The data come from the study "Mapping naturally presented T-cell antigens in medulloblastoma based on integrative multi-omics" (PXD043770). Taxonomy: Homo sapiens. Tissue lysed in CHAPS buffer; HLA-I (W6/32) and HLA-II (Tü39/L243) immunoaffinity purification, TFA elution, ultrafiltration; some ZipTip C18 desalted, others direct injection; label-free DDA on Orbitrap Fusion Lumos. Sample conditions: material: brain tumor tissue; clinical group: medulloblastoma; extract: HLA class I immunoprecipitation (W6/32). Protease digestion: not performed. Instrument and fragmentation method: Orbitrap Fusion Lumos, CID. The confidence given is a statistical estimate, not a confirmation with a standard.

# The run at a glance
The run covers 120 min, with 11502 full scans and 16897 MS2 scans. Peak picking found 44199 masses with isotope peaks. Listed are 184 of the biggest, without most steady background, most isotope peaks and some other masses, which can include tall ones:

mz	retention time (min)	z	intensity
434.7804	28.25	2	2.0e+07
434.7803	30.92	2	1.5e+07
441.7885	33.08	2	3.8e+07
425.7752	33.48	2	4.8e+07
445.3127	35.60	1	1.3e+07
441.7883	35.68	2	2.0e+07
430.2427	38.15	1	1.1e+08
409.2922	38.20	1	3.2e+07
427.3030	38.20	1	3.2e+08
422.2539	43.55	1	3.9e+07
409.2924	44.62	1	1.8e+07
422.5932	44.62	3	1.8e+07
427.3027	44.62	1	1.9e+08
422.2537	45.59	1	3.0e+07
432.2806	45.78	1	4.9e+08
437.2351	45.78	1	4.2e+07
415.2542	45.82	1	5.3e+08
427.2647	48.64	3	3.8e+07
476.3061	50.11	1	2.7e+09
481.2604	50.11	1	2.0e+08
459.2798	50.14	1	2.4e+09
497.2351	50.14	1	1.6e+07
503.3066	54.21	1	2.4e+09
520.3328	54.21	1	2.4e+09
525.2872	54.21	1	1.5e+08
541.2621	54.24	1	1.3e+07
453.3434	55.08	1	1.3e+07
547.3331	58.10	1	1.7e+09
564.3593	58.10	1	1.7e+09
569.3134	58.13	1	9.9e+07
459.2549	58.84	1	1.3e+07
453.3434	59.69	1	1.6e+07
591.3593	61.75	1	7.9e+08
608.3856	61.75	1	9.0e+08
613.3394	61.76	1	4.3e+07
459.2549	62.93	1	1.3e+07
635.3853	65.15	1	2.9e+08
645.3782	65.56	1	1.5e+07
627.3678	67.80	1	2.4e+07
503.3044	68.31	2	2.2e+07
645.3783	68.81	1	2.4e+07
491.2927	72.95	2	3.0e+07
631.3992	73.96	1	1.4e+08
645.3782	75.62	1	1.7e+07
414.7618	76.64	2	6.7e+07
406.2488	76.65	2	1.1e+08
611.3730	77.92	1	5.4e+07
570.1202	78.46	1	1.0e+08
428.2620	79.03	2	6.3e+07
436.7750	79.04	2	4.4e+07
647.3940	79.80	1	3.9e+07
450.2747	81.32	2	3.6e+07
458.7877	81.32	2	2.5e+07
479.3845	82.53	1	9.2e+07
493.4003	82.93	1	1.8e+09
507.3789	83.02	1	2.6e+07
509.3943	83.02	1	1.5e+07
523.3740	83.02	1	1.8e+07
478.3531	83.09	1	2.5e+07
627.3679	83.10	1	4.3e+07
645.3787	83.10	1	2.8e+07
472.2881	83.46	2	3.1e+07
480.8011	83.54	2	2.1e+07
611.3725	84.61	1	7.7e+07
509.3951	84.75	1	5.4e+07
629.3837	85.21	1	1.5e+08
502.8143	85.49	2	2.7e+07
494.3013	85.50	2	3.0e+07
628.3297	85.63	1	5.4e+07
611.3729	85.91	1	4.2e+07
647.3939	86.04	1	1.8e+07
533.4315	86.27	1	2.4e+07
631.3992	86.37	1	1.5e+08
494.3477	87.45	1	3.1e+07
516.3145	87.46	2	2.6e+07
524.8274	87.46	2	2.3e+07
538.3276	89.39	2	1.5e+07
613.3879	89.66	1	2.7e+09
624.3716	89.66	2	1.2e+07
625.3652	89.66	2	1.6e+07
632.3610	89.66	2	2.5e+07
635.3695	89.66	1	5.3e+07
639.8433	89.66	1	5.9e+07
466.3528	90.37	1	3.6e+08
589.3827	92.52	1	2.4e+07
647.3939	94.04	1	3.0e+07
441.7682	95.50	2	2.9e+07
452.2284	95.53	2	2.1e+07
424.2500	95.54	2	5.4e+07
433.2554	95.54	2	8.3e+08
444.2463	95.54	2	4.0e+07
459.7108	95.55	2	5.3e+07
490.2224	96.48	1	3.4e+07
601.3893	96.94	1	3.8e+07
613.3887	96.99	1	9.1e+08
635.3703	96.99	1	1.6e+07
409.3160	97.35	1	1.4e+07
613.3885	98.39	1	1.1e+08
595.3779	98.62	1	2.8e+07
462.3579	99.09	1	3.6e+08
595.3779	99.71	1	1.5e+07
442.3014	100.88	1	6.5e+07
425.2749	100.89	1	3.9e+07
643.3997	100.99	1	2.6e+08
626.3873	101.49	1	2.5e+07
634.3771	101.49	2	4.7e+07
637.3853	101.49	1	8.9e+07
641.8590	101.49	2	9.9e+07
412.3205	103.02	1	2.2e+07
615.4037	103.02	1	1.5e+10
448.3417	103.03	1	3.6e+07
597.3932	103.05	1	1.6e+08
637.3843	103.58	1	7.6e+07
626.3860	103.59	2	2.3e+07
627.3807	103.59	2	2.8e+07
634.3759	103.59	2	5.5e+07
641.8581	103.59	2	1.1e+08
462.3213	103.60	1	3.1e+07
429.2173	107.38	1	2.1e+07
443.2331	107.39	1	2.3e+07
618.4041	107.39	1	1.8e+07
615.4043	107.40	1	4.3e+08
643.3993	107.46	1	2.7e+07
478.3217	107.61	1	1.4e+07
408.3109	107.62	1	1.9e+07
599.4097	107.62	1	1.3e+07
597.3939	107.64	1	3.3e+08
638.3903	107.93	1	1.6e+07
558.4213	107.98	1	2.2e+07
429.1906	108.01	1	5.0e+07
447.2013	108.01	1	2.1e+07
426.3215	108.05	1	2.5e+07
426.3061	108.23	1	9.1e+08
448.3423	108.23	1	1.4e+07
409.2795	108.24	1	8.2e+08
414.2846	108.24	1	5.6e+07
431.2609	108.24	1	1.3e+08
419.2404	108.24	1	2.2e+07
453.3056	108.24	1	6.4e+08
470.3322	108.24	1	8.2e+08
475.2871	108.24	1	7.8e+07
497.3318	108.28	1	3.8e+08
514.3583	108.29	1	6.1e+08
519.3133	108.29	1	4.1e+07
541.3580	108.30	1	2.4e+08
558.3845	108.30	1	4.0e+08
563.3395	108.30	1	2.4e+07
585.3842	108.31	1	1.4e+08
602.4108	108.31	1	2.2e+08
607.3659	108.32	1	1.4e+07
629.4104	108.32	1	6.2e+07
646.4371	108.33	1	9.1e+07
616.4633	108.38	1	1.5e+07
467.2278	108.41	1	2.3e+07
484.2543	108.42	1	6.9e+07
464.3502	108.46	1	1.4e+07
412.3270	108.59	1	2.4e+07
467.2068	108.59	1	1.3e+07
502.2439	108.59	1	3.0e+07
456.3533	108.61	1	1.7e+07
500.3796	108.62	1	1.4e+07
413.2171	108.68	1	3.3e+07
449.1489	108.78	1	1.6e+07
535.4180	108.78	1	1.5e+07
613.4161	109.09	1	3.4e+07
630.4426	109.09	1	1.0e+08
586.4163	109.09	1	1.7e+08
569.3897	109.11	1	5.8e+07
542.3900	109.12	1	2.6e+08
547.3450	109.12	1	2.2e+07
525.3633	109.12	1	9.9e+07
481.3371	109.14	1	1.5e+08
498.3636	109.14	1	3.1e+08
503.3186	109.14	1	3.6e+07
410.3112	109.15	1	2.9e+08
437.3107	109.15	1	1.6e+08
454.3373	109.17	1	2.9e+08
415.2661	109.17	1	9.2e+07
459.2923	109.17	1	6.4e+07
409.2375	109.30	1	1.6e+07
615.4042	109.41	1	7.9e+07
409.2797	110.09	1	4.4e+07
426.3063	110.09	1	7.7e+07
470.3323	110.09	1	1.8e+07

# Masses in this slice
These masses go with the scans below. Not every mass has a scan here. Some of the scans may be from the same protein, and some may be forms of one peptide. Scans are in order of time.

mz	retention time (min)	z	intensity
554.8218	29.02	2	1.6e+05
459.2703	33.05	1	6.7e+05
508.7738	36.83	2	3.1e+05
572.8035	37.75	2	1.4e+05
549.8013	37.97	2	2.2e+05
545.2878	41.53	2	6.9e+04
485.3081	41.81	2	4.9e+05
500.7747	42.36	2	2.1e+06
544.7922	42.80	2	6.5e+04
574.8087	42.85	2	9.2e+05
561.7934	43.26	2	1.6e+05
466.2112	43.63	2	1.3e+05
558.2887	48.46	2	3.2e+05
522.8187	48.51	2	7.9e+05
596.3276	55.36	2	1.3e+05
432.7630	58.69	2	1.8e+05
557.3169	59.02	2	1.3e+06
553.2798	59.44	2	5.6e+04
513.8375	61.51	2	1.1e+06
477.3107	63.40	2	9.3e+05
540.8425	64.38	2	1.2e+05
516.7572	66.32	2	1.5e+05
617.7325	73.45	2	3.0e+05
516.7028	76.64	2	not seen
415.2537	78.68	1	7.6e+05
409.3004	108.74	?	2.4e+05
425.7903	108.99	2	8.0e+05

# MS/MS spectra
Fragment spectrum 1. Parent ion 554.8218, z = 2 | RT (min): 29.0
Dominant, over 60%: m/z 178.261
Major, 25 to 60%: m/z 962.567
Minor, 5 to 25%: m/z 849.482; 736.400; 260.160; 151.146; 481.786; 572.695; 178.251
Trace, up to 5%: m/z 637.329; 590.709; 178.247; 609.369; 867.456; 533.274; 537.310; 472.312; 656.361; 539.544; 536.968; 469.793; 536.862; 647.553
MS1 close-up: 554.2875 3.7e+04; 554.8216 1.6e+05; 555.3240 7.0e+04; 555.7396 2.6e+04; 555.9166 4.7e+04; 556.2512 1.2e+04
Leading candidate: IKEEHVIIQ - 99%
Ion assignments: y2 260.16 | y4 472.31 | b8^2 481.79 | y5 609.37 | b5 637.33 | b6 736.40 | b7 849.48 | y7 867.46 | b8 962.57

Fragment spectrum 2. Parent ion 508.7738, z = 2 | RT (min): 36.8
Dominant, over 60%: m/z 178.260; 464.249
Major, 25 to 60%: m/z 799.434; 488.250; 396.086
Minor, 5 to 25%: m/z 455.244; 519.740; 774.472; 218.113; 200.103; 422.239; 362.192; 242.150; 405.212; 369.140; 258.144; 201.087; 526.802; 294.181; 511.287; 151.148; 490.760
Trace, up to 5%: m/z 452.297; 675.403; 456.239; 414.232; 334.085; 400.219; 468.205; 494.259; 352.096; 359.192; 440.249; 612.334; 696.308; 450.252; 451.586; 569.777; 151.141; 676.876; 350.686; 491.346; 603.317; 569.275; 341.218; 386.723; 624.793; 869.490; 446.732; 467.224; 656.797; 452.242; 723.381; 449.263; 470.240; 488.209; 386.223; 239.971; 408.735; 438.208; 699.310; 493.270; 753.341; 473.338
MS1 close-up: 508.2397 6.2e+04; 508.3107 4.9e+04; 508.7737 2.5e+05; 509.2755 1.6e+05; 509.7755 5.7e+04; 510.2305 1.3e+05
Leading candidate: KEFTPPVQA - 99%
Ion assignments: y2-18 200.10 | y2-17 201.09 | y2 218.11 | b2 258.14 | PPV internal 294.18 | b6^2 350.69 | b7^2 400.22 | b3 405.21 | y4 414.23 | PPVQ internal 422.24 | b8-18^2 455.24 | b8^2 464.25 | b4-18 488.25 | y5-17 494.26 | y5 511.29 | b5 603.32 | y6 612.33 | b7 799.43

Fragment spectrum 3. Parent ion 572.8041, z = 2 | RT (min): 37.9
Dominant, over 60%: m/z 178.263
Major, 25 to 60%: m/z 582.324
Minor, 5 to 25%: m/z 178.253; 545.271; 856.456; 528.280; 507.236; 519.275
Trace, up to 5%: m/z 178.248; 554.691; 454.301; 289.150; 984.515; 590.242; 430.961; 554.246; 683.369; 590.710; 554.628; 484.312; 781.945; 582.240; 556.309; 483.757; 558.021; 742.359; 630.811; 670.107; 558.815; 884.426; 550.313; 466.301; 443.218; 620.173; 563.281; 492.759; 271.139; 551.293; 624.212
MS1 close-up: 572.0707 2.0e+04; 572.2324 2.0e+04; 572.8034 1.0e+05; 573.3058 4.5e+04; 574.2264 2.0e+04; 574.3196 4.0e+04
Leading candidate: GKEFTPPVQAA - 99%
Ion assignments: y3-18 271.14 | y3 289.15 | b9-18^2 483.76 | b9^2 492.76 | b10-18^2 519.28 | b10^2 528.28 | b5-18 545.27 | b5 563.28 | y6 582.32 | y7 683.37 | b8 856.46 | b9 984.52

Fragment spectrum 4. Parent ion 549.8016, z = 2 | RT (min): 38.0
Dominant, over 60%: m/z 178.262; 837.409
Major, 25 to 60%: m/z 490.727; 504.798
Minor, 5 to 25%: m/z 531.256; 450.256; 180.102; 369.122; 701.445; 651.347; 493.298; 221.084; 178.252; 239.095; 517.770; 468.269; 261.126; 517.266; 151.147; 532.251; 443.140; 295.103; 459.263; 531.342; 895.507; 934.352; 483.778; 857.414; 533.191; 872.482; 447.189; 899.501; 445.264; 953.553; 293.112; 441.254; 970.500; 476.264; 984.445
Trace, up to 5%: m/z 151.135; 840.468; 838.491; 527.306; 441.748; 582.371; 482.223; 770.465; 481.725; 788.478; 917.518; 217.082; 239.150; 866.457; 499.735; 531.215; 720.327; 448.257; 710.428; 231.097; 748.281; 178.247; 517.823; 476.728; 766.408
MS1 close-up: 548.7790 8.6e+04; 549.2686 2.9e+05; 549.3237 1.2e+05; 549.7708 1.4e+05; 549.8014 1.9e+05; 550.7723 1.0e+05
Leading candidate: VRFKGLSEY - 90%
Ion assignments: b2-17 239.15 | y2-18 293.11 | b8-18^2 450.26 | b8^2 459.26 | b4 531.34 | b6 701.45 | b7-18 770.47 | b7 788.48 | b8-18 899.50 | b8 917.52

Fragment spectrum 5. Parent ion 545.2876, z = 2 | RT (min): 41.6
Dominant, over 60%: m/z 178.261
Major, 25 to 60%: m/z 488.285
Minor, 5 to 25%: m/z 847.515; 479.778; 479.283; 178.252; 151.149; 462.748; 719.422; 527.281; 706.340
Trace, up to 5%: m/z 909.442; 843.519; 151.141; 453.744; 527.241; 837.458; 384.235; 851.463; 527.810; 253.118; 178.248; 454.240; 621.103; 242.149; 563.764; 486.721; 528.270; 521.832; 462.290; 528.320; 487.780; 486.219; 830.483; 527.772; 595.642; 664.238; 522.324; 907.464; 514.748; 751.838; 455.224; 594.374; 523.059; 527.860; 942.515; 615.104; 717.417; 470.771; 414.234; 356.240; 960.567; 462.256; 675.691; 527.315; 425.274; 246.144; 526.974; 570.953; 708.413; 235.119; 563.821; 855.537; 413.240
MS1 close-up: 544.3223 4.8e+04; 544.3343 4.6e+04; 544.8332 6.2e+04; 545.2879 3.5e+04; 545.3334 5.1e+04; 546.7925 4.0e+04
Leading candidate: QRVPINESF - 90%
Ion assignments: y2 253.12 | a3 356.24 | b3 384.24 | b8-18^2 453.74 | b8-17^2 454.24 | b8^2 462.75 | b5 594.37 | y6 706.34 | b6 708.41 | b7 837.46 | b8-17 907.46

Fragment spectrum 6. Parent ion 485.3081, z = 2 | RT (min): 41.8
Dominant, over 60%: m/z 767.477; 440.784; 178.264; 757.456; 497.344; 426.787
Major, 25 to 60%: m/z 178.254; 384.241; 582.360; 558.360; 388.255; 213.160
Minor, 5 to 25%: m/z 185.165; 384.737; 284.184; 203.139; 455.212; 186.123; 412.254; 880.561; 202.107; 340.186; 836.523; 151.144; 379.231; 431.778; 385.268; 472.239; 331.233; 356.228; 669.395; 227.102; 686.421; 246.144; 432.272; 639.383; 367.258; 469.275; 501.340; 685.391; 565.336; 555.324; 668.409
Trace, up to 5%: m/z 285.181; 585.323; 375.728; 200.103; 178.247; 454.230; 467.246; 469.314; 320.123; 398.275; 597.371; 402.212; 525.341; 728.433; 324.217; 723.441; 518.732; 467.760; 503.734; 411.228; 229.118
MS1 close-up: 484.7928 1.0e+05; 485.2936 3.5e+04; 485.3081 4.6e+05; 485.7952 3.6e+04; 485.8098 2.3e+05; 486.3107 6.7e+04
Leading candidate: VIAQGIGKLA - 99%
Ion assignments: a2 185.17 | GK internal 186.12 | AQ internal 200.10 | y2 203.14 | b2 213.16 | y3 331.23 | GIGK internal 356.23 | b8-17^2 375.73 | y8^2 379.23 | b8^2 384.24 | y4 388.26 | b4 412.25 | b9-18^2 431.78 | b9-17^2 432.27 | b9^2 440.78 | b5 469.28 | y5 501.34 | y6 558.36 | b6-17 565.34 | b6 582.36 | b7 639.38 | y7-17 669.40 | y7 686.42 | y8 757.46 | b8 767.48 | b9 880.56

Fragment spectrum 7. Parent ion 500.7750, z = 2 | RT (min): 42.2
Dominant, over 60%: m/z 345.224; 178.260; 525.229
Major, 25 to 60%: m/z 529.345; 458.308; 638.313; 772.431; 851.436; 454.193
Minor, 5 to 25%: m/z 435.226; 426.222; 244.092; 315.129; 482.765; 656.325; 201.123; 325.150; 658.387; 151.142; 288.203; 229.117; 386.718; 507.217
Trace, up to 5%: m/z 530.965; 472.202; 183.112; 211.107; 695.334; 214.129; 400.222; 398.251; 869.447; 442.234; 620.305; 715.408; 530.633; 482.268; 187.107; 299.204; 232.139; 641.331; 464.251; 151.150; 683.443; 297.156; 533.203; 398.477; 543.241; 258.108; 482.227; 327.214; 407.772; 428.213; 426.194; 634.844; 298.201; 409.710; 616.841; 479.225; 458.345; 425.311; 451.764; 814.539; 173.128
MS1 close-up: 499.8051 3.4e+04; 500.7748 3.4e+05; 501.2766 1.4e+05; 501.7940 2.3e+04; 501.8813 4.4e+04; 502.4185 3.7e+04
Leading candidate: EVGGEALGRL - 99%
Ion assignments: a2 201.12 | b2-18 211.11 | GR internal 214.13 | b2 229.12 | GGE internal 244.09 | GEA internal 258.11 | y2 288.20 | GGEA internal 315.13 | b4-18 325.15 | y3-18 327.21 | y3 345.22 | y8^2 386.72 | ALGR internal 398.25 | b9-18^2 426.22 | b9^2 435.23 | b5-18 454.19 | y4 458.31 | b5 472.20 | b6-18 525.23 | y5 529.35 | b6 543.24 | b7-18 638.31 | b7 656.33 | y6 658.39 | b8-18 695.33 | y7 715.41 | y8 772.43 | b9-18 851.44 | b9 869.45

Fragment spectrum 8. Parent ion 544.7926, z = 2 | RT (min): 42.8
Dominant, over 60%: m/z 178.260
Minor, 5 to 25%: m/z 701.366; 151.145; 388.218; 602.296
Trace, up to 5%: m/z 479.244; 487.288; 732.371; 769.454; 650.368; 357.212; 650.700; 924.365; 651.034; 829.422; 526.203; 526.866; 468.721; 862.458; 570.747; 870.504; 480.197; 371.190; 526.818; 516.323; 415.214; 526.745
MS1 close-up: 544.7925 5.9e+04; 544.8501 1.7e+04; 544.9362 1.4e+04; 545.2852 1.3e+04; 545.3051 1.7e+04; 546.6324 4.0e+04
Leading candidate: VQM(+15.99)QVVQQL - 45%; alternatively ILM(+15.99)NNVQQL - 35%; alternatively MENKVVQLQ - 5%
Ion assignments (top candidate): y3-17 371.19 | y3 388.22 | y4 487.29 | b5 602.30 | b6 701.37 | b7 829.42

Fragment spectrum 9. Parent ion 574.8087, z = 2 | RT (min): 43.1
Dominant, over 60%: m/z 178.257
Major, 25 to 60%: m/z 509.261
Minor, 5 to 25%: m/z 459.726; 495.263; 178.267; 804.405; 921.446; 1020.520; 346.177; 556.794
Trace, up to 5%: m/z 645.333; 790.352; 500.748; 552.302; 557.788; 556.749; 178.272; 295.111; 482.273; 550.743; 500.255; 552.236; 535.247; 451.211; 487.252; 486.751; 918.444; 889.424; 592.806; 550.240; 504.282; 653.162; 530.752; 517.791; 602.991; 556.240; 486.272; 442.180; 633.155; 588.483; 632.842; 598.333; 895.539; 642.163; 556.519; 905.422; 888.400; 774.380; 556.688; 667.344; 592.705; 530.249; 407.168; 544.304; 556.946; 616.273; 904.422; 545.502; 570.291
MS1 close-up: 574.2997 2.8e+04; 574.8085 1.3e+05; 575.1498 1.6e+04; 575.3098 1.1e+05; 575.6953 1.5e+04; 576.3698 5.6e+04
Leading candidate: KVFEYHNVL - 99%
Ion assignments: b7-17^2 451.21 | b7^2 459.73 | y4 482.27 | b4-18 486.27 | b4-17 487.25 | b8-18^2 500.26 | b8-17^2 500.75 | b4 504.28 | b8^2 509.26 | y5 645.33 | b5 667.34 | y6 774.38 | b6 804.41 | y7-17 904.42 | y7-17 13C 905.42 | b7 918.44 | y7 921.45 | y8 1020.52

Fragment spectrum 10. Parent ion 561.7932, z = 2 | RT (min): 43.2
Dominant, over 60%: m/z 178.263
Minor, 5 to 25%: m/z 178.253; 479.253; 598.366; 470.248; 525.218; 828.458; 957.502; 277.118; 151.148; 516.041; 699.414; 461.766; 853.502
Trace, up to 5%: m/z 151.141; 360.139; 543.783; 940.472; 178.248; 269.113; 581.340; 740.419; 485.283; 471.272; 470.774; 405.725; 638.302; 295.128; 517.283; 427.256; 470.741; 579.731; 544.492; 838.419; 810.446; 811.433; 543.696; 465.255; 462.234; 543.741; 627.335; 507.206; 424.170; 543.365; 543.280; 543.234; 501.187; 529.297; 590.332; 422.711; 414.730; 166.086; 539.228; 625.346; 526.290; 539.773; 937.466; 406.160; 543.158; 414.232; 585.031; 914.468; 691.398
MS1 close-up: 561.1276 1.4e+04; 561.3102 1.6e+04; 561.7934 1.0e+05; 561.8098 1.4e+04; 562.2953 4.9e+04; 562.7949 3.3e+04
Leading candidate: QRTVITEEF - 99%
Ion assignments: y1 166.09 | y2-18 277.12 | y2 295.13 | TEE internal 360.14 | b7-18^2 405.73 | y3-18 406.16 | b7^2 414.73 | y3 424.17 | b8-18^2 470.25 | b8-17^2 470.74 | b8^2 479.25 | b4 485.28 | y4-18 507.21 | y4 525.22 | b5-17 581.34 | b5 598.37 | y5 638.30 | b6 699.41 | b7-18 810.45 | b7-17 811.43 | b7 828.46 | y7 838.42 | b8-17 940.47 | b8 957.50

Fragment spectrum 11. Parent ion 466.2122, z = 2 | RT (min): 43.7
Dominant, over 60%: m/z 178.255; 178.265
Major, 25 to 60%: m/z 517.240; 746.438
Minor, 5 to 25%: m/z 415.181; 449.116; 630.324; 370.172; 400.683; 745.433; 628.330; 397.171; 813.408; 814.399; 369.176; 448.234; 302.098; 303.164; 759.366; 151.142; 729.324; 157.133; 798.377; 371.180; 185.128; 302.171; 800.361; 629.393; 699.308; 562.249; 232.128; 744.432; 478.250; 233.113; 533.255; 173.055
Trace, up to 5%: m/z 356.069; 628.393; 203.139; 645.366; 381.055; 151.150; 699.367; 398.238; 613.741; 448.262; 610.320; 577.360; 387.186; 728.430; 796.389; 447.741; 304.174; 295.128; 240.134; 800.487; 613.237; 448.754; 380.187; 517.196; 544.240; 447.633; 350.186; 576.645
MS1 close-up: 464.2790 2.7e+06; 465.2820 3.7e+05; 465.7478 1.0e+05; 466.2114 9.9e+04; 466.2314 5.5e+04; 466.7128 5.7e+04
Leading candidate: GDEIFHVD - 99%
Ion assignments: b2 173.06 | y2 233.11 | b3 302.10 | y3 370.17 | y6-18^2 371.18 | y6^2 380.19 | a4 387.19 | b4-18 397.17 | b4 415.18 | y4 517.24 | b5-18 544.24 | b5 562.25 | y5 630.32 | b6 699.31 | y6 759.37 | b7 798.38

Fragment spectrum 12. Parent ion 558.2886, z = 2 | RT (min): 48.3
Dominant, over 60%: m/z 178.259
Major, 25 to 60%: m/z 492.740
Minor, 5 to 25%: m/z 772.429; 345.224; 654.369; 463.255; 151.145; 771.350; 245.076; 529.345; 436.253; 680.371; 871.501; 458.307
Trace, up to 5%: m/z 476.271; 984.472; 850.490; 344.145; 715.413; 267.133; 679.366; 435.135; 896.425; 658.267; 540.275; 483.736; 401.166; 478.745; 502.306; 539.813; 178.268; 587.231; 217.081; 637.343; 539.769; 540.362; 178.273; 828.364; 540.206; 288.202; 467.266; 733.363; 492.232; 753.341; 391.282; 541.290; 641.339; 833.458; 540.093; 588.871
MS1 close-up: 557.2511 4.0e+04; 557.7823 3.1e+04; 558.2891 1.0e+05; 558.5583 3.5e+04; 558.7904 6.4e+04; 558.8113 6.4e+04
Against scan 7, this peptide measures about 115.03 Da heavier. Recurring here: scan 7's y2, y3, y4, y5, y7 and y8. Shifted by that mass: that scan's b2 to 344.15 (b3 here), b5 to 587.23 (b6 here), b6 to 658.27 (b7 here), b7 to 771.35 (b8 here), b9 to 984.47 (b10 here).
Leading candidate: DEVGGEALGRL - 99%
Ion assignments: a2 217.08 | b2 245.08 | y2 288.20 | b3 344.15 | y3 345.22 | b4 401.17 | y9^2 436.25 | y4 458.31 | b10-18^2 483.74 | b10^2 492.74 | y5 529.35 | b6 587.23 | b7 658.27 | y7 715.41 | b8-18 753.34 | b8 771.35 | y8 772.43 | b9 828.36 | y9 871.50 | b10 984.47

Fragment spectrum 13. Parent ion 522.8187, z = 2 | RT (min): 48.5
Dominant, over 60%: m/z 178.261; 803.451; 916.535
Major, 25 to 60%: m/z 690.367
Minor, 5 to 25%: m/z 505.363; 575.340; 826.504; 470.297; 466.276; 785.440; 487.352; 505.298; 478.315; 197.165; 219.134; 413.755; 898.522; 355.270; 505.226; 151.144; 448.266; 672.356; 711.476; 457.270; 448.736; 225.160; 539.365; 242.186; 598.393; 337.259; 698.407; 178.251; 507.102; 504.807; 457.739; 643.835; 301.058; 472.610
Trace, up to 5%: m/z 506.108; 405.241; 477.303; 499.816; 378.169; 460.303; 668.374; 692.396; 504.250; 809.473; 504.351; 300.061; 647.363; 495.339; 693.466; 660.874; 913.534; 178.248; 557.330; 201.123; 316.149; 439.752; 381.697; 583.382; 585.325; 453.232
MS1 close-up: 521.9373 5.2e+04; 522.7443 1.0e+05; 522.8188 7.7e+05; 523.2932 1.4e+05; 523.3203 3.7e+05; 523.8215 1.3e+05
Leading candidate: KLIDKLDSL - 99%
Ion assignments: y2-18 201.12 | y2 219.13 | b2-17 225.16 | b2 242.19 | y3-18 316.15 | b3-18 337.26 | b3 355.27 | b7-17^2 405.24 | b7^2 413.76 | b8-18^2 448.27 | b8^2 457.27 | b4 470.30 | y5-18 557.33 | y5 575.34 | b5 598.39 | y6-18 672.36 | y6 690.37 | b6-18 693.47 | b6 711.48 | y7-18 785.44 | y7 803.45 | b7-17 809.47 | b7 826.50 | y8-18 898.52 | b8 913.53 | y8 916.54

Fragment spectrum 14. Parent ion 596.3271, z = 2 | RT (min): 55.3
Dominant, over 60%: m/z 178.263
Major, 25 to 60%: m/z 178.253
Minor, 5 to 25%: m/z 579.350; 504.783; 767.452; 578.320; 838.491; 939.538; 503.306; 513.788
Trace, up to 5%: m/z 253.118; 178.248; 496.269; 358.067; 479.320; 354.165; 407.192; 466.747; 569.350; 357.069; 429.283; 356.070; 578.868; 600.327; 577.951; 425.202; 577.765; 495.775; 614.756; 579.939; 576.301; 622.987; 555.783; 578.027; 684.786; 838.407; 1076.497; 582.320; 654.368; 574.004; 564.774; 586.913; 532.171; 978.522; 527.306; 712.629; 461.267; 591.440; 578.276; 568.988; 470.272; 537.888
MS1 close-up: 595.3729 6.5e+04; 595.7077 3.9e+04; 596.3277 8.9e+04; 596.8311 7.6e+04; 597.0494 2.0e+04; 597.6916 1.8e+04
Leading candidate: GRVGNLGLATSF - 99%
Ion assignments: y2 253.12 | y3 354.17 | y4-18 407.19 | y4 425.20 | b10-18^2 461.27 | b10^2 470.27 | b11-18^2 504.78 | b11^2 513.79 | b7 654.37 | b8 767.45 | b9 838.49 | b10 939.54 | y10 978.52

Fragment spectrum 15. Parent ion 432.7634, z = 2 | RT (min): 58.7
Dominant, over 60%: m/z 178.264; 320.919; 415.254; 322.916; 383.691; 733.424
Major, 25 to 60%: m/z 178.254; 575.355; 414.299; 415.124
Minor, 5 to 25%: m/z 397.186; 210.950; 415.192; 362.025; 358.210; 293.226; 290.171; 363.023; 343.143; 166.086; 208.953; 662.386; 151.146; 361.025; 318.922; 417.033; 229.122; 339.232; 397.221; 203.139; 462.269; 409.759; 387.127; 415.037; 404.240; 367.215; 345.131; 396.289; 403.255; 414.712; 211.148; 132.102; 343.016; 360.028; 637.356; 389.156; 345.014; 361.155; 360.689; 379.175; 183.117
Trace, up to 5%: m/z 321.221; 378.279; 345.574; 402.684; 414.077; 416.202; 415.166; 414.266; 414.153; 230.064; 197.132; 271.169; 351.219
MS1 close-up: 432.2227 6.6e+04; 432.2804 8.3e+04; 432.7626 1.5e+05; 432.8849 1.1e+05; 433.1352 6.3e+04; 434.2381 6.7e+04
Leading candidate: KVSFLSAL - 95%
Ion assignments: y1 132.10 | y2 203.14 | y3 290.17 | b7-18^2 358.21 | b7^2 367.22 | y4 403.26 | b4 462.27 | b5 575.36 | y6 637.36 | b6 662.39 | b7 733.42

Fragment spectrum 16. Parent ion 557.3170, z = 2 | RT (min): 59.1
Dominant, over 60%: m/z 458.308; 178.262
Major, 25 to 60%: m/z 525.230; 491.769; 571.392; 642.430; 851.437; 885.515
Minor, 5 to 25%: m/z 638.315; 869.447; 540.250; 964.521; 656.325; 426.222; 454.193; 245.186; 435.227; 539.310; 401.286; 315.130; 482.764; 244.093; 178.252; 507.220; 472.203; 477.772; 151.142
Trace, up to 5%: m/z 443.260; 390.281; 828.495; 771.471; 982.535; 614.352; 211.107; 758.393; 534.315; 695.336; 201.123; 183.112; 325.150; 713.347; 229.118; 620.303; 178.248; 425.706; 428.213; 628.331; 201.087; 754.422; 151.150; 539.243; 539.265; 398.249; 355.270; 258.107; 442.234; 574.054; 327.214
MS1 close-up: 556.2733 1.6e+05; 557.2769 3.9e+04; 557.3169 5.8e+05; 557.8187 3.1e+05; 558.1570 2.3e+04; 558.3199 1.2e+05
Against scan 7, the neutral mass is about 113.08 Da heavier. The peaks in common include scan 7's b2, b5, b7, b9 and b9^2. Moved by the same mass: scan 7's y2 to 401.29 (y3 here), y3 to 458.31 (y4 here), y4 to 571.39 (y5 here), y5 to 642.43 (y6 here), y6 to 771.47 (y7 here).
Leading candidate: EVGGEALGRLL - 99%
Ion assignments: EA internal 201.09 | a2 201.12 | b2-18 211.11 | b2 229.12 | GGE internal 244.09 | y2 245.19 | GEA internal 258.11 | GGEA internal 315.13 | b4-18 325.15 | LGR internal 327.21 | ALGR internal 398.25 | y3 401.29 | b9-18^2 426.22 | b9^2 435.23 | y9^2 443.26 | b5-18 454.19 | y4 458.31 | b5 472.20 | b10-18^2 482.76 | b10^2 491.77 | b6-18 525.23 | y5 571.39 | a7 628.33 | b7-18 638.32 | y6 642.43 | b7 656.33 | b8-18 695.34 | b8 713.35 | y7 771.47 | y8 828.50 | b9-18 851.44 | b9 869.45 | y9 885.52 | b10-18 964.52 | b10 982.54

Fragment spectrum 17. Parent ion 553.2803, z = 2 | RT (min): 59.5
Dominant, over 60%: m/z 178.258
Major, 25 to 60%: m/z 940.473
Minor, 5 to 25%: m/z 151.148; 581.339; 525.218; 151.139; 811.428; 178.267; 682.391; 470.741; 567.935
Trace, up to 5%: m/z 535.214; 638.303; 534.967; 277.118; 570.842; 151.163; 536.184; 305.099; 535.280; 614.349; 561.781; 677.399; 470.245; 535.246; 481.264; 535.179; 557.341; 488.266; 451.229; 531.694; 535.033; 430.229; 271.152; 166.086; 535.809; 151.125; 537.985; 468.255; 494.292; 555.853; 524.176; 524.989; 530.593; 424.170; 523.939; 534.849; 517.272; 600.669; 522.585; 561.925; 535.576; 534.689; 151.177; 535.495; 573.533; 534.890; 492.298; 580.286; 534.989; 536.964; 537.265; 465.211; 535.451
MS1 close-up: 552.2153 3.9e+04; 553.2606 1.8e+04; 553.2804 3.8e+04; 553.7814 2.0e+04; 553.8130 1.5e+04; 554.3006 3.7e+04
Compared with scan 10, the neutral mass is about 17.03 Da lighter. Recurring here: that scan's y1, y3, y4 and y5. Shifted by that mass: that scan's b4 to 468.26, b5 to 581.34, b6 to 682.39, b7 to 811.43, b8 to 940.47.
Leading candidate: (-17.03)-QRTVITEEF - 99%
Ion assignments: y1 166.09 | y2-18 277.12 | y3 424.17 | b4-17 451.23 | b4 468.26 | b8^2 470.74 | y4 525.22 | b5 581.34 | y5 638.30 | b6 682.39 | b7 811.43 | b8 940.47

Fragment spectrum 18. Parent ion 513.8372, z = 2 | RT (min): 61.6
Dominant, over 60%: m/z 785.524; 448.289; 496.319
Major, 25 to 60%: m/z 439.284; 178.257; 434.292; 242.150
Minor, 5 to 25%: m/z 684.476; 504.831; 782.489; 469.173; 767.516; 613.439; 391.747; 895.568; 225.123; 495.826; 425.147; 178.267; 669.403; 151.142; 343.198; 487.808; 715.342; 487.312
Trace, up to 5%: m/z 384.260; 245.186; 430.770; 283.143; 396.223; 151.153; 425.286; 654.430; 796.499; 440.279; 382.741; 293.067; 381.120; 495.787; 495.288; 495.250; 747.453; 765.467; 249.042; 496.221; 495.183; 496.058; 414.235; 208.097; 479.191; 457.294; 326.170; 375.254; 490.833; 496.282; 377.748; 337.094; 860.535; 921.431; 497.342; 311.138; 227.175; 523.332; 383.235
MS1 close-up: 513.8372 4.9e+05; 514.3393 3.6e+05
Leading candidate: IQTAVRLLL - 99%
Ion assignments: b2-17 225.12 | y2-18 227.18 | b2 242.15 | y2 245.19 | b3-17 326.17 | b3 343.20 | b7-18^2 382.74 | b7-17^2 383.24 | y7-18^2 384.26 | b7^2 391.75 | b4-18 396.22 | b4 414.24 | b8-18^2 439.28 | b8^2 448.29 | y8^2 457.29 | b5-18 495.29 | y4-17 497.34 | precursor-18^2 504.83 | y5 613.44 | b6 669.40 | y6 684.48 | b7-17 765.47 | y7-18 767.52 | b7 782.49 | y7 785.52 | b8 895.57

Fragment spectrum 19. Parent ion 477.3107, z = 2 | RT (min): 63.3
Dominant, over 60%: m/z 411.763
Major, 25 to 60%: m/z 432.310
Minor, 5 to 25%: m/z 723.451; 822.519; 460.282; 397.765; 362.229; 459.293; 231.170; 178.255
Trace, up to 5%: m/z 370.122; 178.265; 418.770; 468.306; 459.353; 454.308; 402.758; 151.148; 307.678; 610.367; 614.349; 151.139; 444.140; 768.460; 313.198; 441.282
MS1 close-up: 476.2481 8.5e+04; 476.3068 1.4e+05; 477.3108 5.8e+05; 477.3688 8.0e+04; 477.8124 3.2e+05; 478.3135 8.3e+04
Leading candidate: GRVPSLLVL - 85%; alternatively SVRPGILVL - 15%
Ion assignments (top candidate): y2 231.17 | b3 313.20 | b7^2 362.23 | b8-18^2 402.76 | b8^2 411.76 | precursor-18^2 468.31 | b6 610.37 | b7 723.45 | b8 822.52

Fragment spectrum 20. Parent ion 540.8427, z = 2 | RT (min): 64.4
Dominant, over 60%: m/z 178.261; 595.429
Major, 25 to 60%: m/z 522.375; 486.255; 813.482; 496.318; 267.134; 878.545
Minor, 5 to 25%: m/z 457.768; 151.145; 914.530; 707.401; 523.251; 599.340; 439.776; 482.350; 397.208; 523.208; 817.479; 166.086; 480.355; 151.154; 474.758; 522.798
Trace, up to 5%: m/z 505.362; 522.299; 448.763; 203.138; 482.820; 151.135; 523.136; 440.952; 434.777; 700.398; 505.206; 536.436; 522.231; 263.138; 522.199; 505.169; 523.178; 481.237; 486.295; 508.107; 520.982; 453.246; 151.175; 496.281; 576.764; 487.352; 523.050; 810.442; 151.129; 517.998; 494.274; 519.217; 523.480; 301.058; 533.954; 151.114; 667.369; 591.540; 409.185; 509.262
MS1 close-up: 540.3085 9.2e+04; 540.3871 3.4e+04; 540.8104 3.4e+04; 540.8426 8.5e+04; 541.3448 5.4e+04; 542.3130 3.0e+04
Leading candidate: VRLLLPGELA - 85%
Ion assignments: y2 203.14 | LPGE internal 397.21 | b8^2 439.78 | y5 486.26 | b9^2 496.32 | b5 595.43 | y6 599.34 | b8 878.55

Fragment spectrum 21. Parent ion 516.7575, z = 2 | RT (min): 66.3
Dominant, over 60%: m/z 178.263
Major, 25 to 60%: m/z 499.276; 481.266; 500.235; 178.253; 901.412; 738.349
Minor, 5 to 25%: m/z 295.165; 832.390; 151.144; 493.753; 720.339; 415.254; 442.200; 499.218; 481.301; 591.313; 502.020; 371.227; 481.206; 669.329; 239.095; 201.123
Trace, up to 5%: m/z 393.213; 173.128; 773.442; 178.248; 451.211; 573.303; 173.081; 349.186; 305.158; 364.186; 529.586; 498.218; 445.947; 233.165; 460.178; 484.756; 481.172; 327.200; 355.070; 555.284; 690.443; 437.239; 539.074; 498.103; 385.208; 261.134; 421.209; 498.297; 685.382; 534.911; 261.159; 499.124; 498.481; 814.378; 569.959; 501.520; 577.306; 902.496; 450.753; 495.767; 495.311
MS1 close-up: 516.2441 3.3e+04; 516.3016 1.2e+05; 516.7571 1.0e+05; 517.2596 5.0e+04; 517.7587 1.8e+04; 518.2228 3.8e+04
Leading candidate: TVYGGLM(+15.99)YI - 99%
Ion assignments: a2 173.13 | b2 201.12 | y2 295.17 | b3 364.19 | a4 393.21 | b4 421.21 | y3 442.20 | precursor-64^2 484.76 | y4 555.28 | b6-18 573.30 | b6 591.31 | y6 669.33 | b7-18 720.34 | b7 738.35 | y7 832.39 | b8 901.41

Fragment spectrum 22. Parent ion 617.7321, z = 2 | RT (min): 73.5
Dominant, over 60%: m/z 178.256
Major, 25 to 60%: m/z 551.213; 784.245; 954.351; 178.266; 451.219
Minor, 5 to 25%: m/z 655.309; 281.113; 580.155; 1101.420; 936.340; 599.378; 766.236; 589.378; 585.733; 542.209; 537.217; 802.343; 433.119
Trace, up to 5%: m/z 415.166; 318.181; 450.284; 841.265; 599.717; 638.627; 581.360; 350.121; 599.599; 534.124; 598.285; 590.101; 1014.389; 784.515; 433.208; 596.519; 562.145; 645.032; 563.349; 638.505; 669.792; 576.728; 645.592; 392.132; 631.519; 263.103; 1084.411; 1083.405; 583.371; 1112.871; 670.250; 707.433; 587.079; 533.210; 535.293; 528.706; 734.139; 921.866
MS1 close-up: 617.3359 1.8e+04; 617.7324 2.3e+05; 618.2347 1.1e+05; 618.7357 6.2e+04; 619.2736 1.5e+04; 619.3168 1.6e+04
Leading candidate: SDDDM(+15.99)GFGLFD - 99%
Ion assignments: y2-18 263.10 | y2 281.11 | FGL internal 318.18 | b4 433.12 | y4-18 433.21 | y4 451.22 | b5-18 562.15 | b5 580.16 | precursor-64^2 585.73 | y5 598.29 | y6 655.31 | b7-18 766.24 | b7 784.25 | y7 802.34 | b8 841.27 | b9-18 936.34 | b9 954.35 | y9-18 1014.39 | b10-18 1083.41 | b10-18 13C 1084.41 | b10 1101.42

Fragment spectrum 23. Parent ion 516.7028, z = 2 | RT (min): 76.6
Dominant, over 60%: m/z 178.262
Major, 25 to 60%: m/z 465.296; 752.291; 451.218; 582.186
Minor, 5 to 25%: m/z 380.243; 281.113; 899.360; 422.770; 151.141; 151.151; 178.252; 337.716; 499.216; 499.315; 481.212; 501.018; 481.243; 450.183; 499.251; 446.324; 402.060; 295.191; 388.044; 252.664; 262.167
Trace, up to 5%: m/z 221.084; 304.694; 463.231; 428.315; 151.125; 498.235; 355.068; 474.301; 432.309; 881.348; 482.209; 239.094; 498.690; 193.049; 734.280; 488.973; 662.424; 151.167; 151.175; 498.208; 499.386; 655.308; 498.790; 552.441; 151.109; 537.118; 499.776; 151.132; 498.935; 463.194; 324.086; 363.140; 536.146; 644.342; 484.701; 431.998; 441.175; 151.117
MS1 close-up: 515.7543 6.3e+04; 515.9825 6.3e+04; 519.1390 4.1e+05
Compared with scan 22, this peptide measures about 202.06 Da lighter. Recurring here: that scan's y2, y4 and y6. Moved by the same mass: that scan's b7 to 582.19 (b5 here), b9 to 752.29 (b7 here), b10 to 899.36 (b8 here).
Leading candidate: DDM(+15.99)GFGLFD - 99%
Ion assignments: y2 281.11 | y4 451.22 | precursor-64^2 484.70 | b5 582.19 | y6 655.31 | b7-18 734.28 | b7 752.29 | b8-18 881.35 | b8 899.36

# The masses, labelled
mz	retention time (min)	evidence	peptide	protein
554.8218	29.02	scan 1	IKEEHVIIQ	HLA-DRA
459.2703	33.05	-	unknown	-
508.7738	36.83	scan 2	KEFTPPVQA	HBB (or a close relative)
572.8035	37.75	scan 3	GKEFTPPVQAA	HBB (or a close relative)
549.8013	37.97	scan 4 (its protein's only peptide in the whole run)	VRFKGLSEY	MDM1 (rests on one peptide)
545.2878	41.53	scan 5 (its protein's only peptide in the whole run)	QRVPINESF	WASHC5 (rests on one peptide)
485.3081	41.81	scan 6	VIAQGIGKLA	RPLP2
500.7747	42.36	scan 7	EVGGEALGRL	HBB (or a close relative)
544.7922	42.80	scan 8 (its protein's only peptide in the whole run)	VQM(+15.99)QVVQQL (only a guess)	FOXP4 (or a close relative), if the peptide is right (rests on one peptide)
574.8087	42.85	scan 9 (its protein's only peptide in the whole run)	KVFEYHNVL	APPBP2 (rests on one peptide)
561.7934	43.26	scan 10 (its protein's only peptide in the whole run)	QRTVITEEF	FUBP3 (rests on one peptide)
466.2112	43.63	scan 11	GDEIFHVD	HLA-DRA
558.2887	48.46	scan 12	DEVGGEALGRL	HBB (or a close relative)
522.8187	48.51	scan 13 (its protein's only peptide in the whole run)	KLIDKLDSL	DOCK4 (rests on one peptide)
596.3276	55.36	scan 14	GRVGNLGLATSF	DDX3X (or a close relative)
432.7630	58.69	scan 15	KVSFLSAL	APOA1
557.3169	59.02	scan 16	EVGGEALGRLL	HBB (or a close relative)
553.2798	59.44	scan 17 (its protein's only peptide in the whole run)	(-17.03)-QRTVITEEF	FUBP3 (rests on one peptide)
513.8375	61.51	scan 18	IQTAVRLLL	H2BC5 (or a close relative)
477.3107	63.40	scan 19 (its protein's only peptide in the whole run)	GRVPSLLVL	PAM (rests on one peptide)
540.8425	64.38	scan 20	VRLLLPGELA	H2BC5 (or a close relative)
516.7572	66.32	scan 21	TVYGGLM(+15.99)YI	KLHL9
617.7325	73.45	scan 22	SDDDM(+15.99)GFGLFD	RPLP2 (or a close relative)
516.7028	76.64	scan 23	DDM(+15.99)GFGLFD	RPLP2 (or a close relative)
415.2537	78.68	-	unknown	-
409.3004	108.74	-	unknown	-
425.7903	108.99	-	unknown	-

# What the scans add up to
- Scans 1 and 11: 2 peptides of HLA class II histocompatibility antigen, DR alpha chain (HLA-DRA, P01903). These scans cover residues 26-34 and 53-60 of its 254 residues.
- Scans 2, 3, 7, 12 and 16: 5 peptides of Hemoglobin subunit beta (HBB, P68871). These scans cover residues 22-33 and 120-130 of its 147 residues.
- Scans 6, 22 and 23: 3 peptides of Large ribosomal subunit protein P2 (RPLP2, P05387). These scans cover residues 54-63 and 105-115 of its 115 residues. 2 of the peptides could also come from a close relative.
- Scans 18 and 20: 2 peptides of Histone H2B type 1-D (H2BC5, P58876). These scans cover residues 95-108 of its 126 residues. Each could also come from a close relative.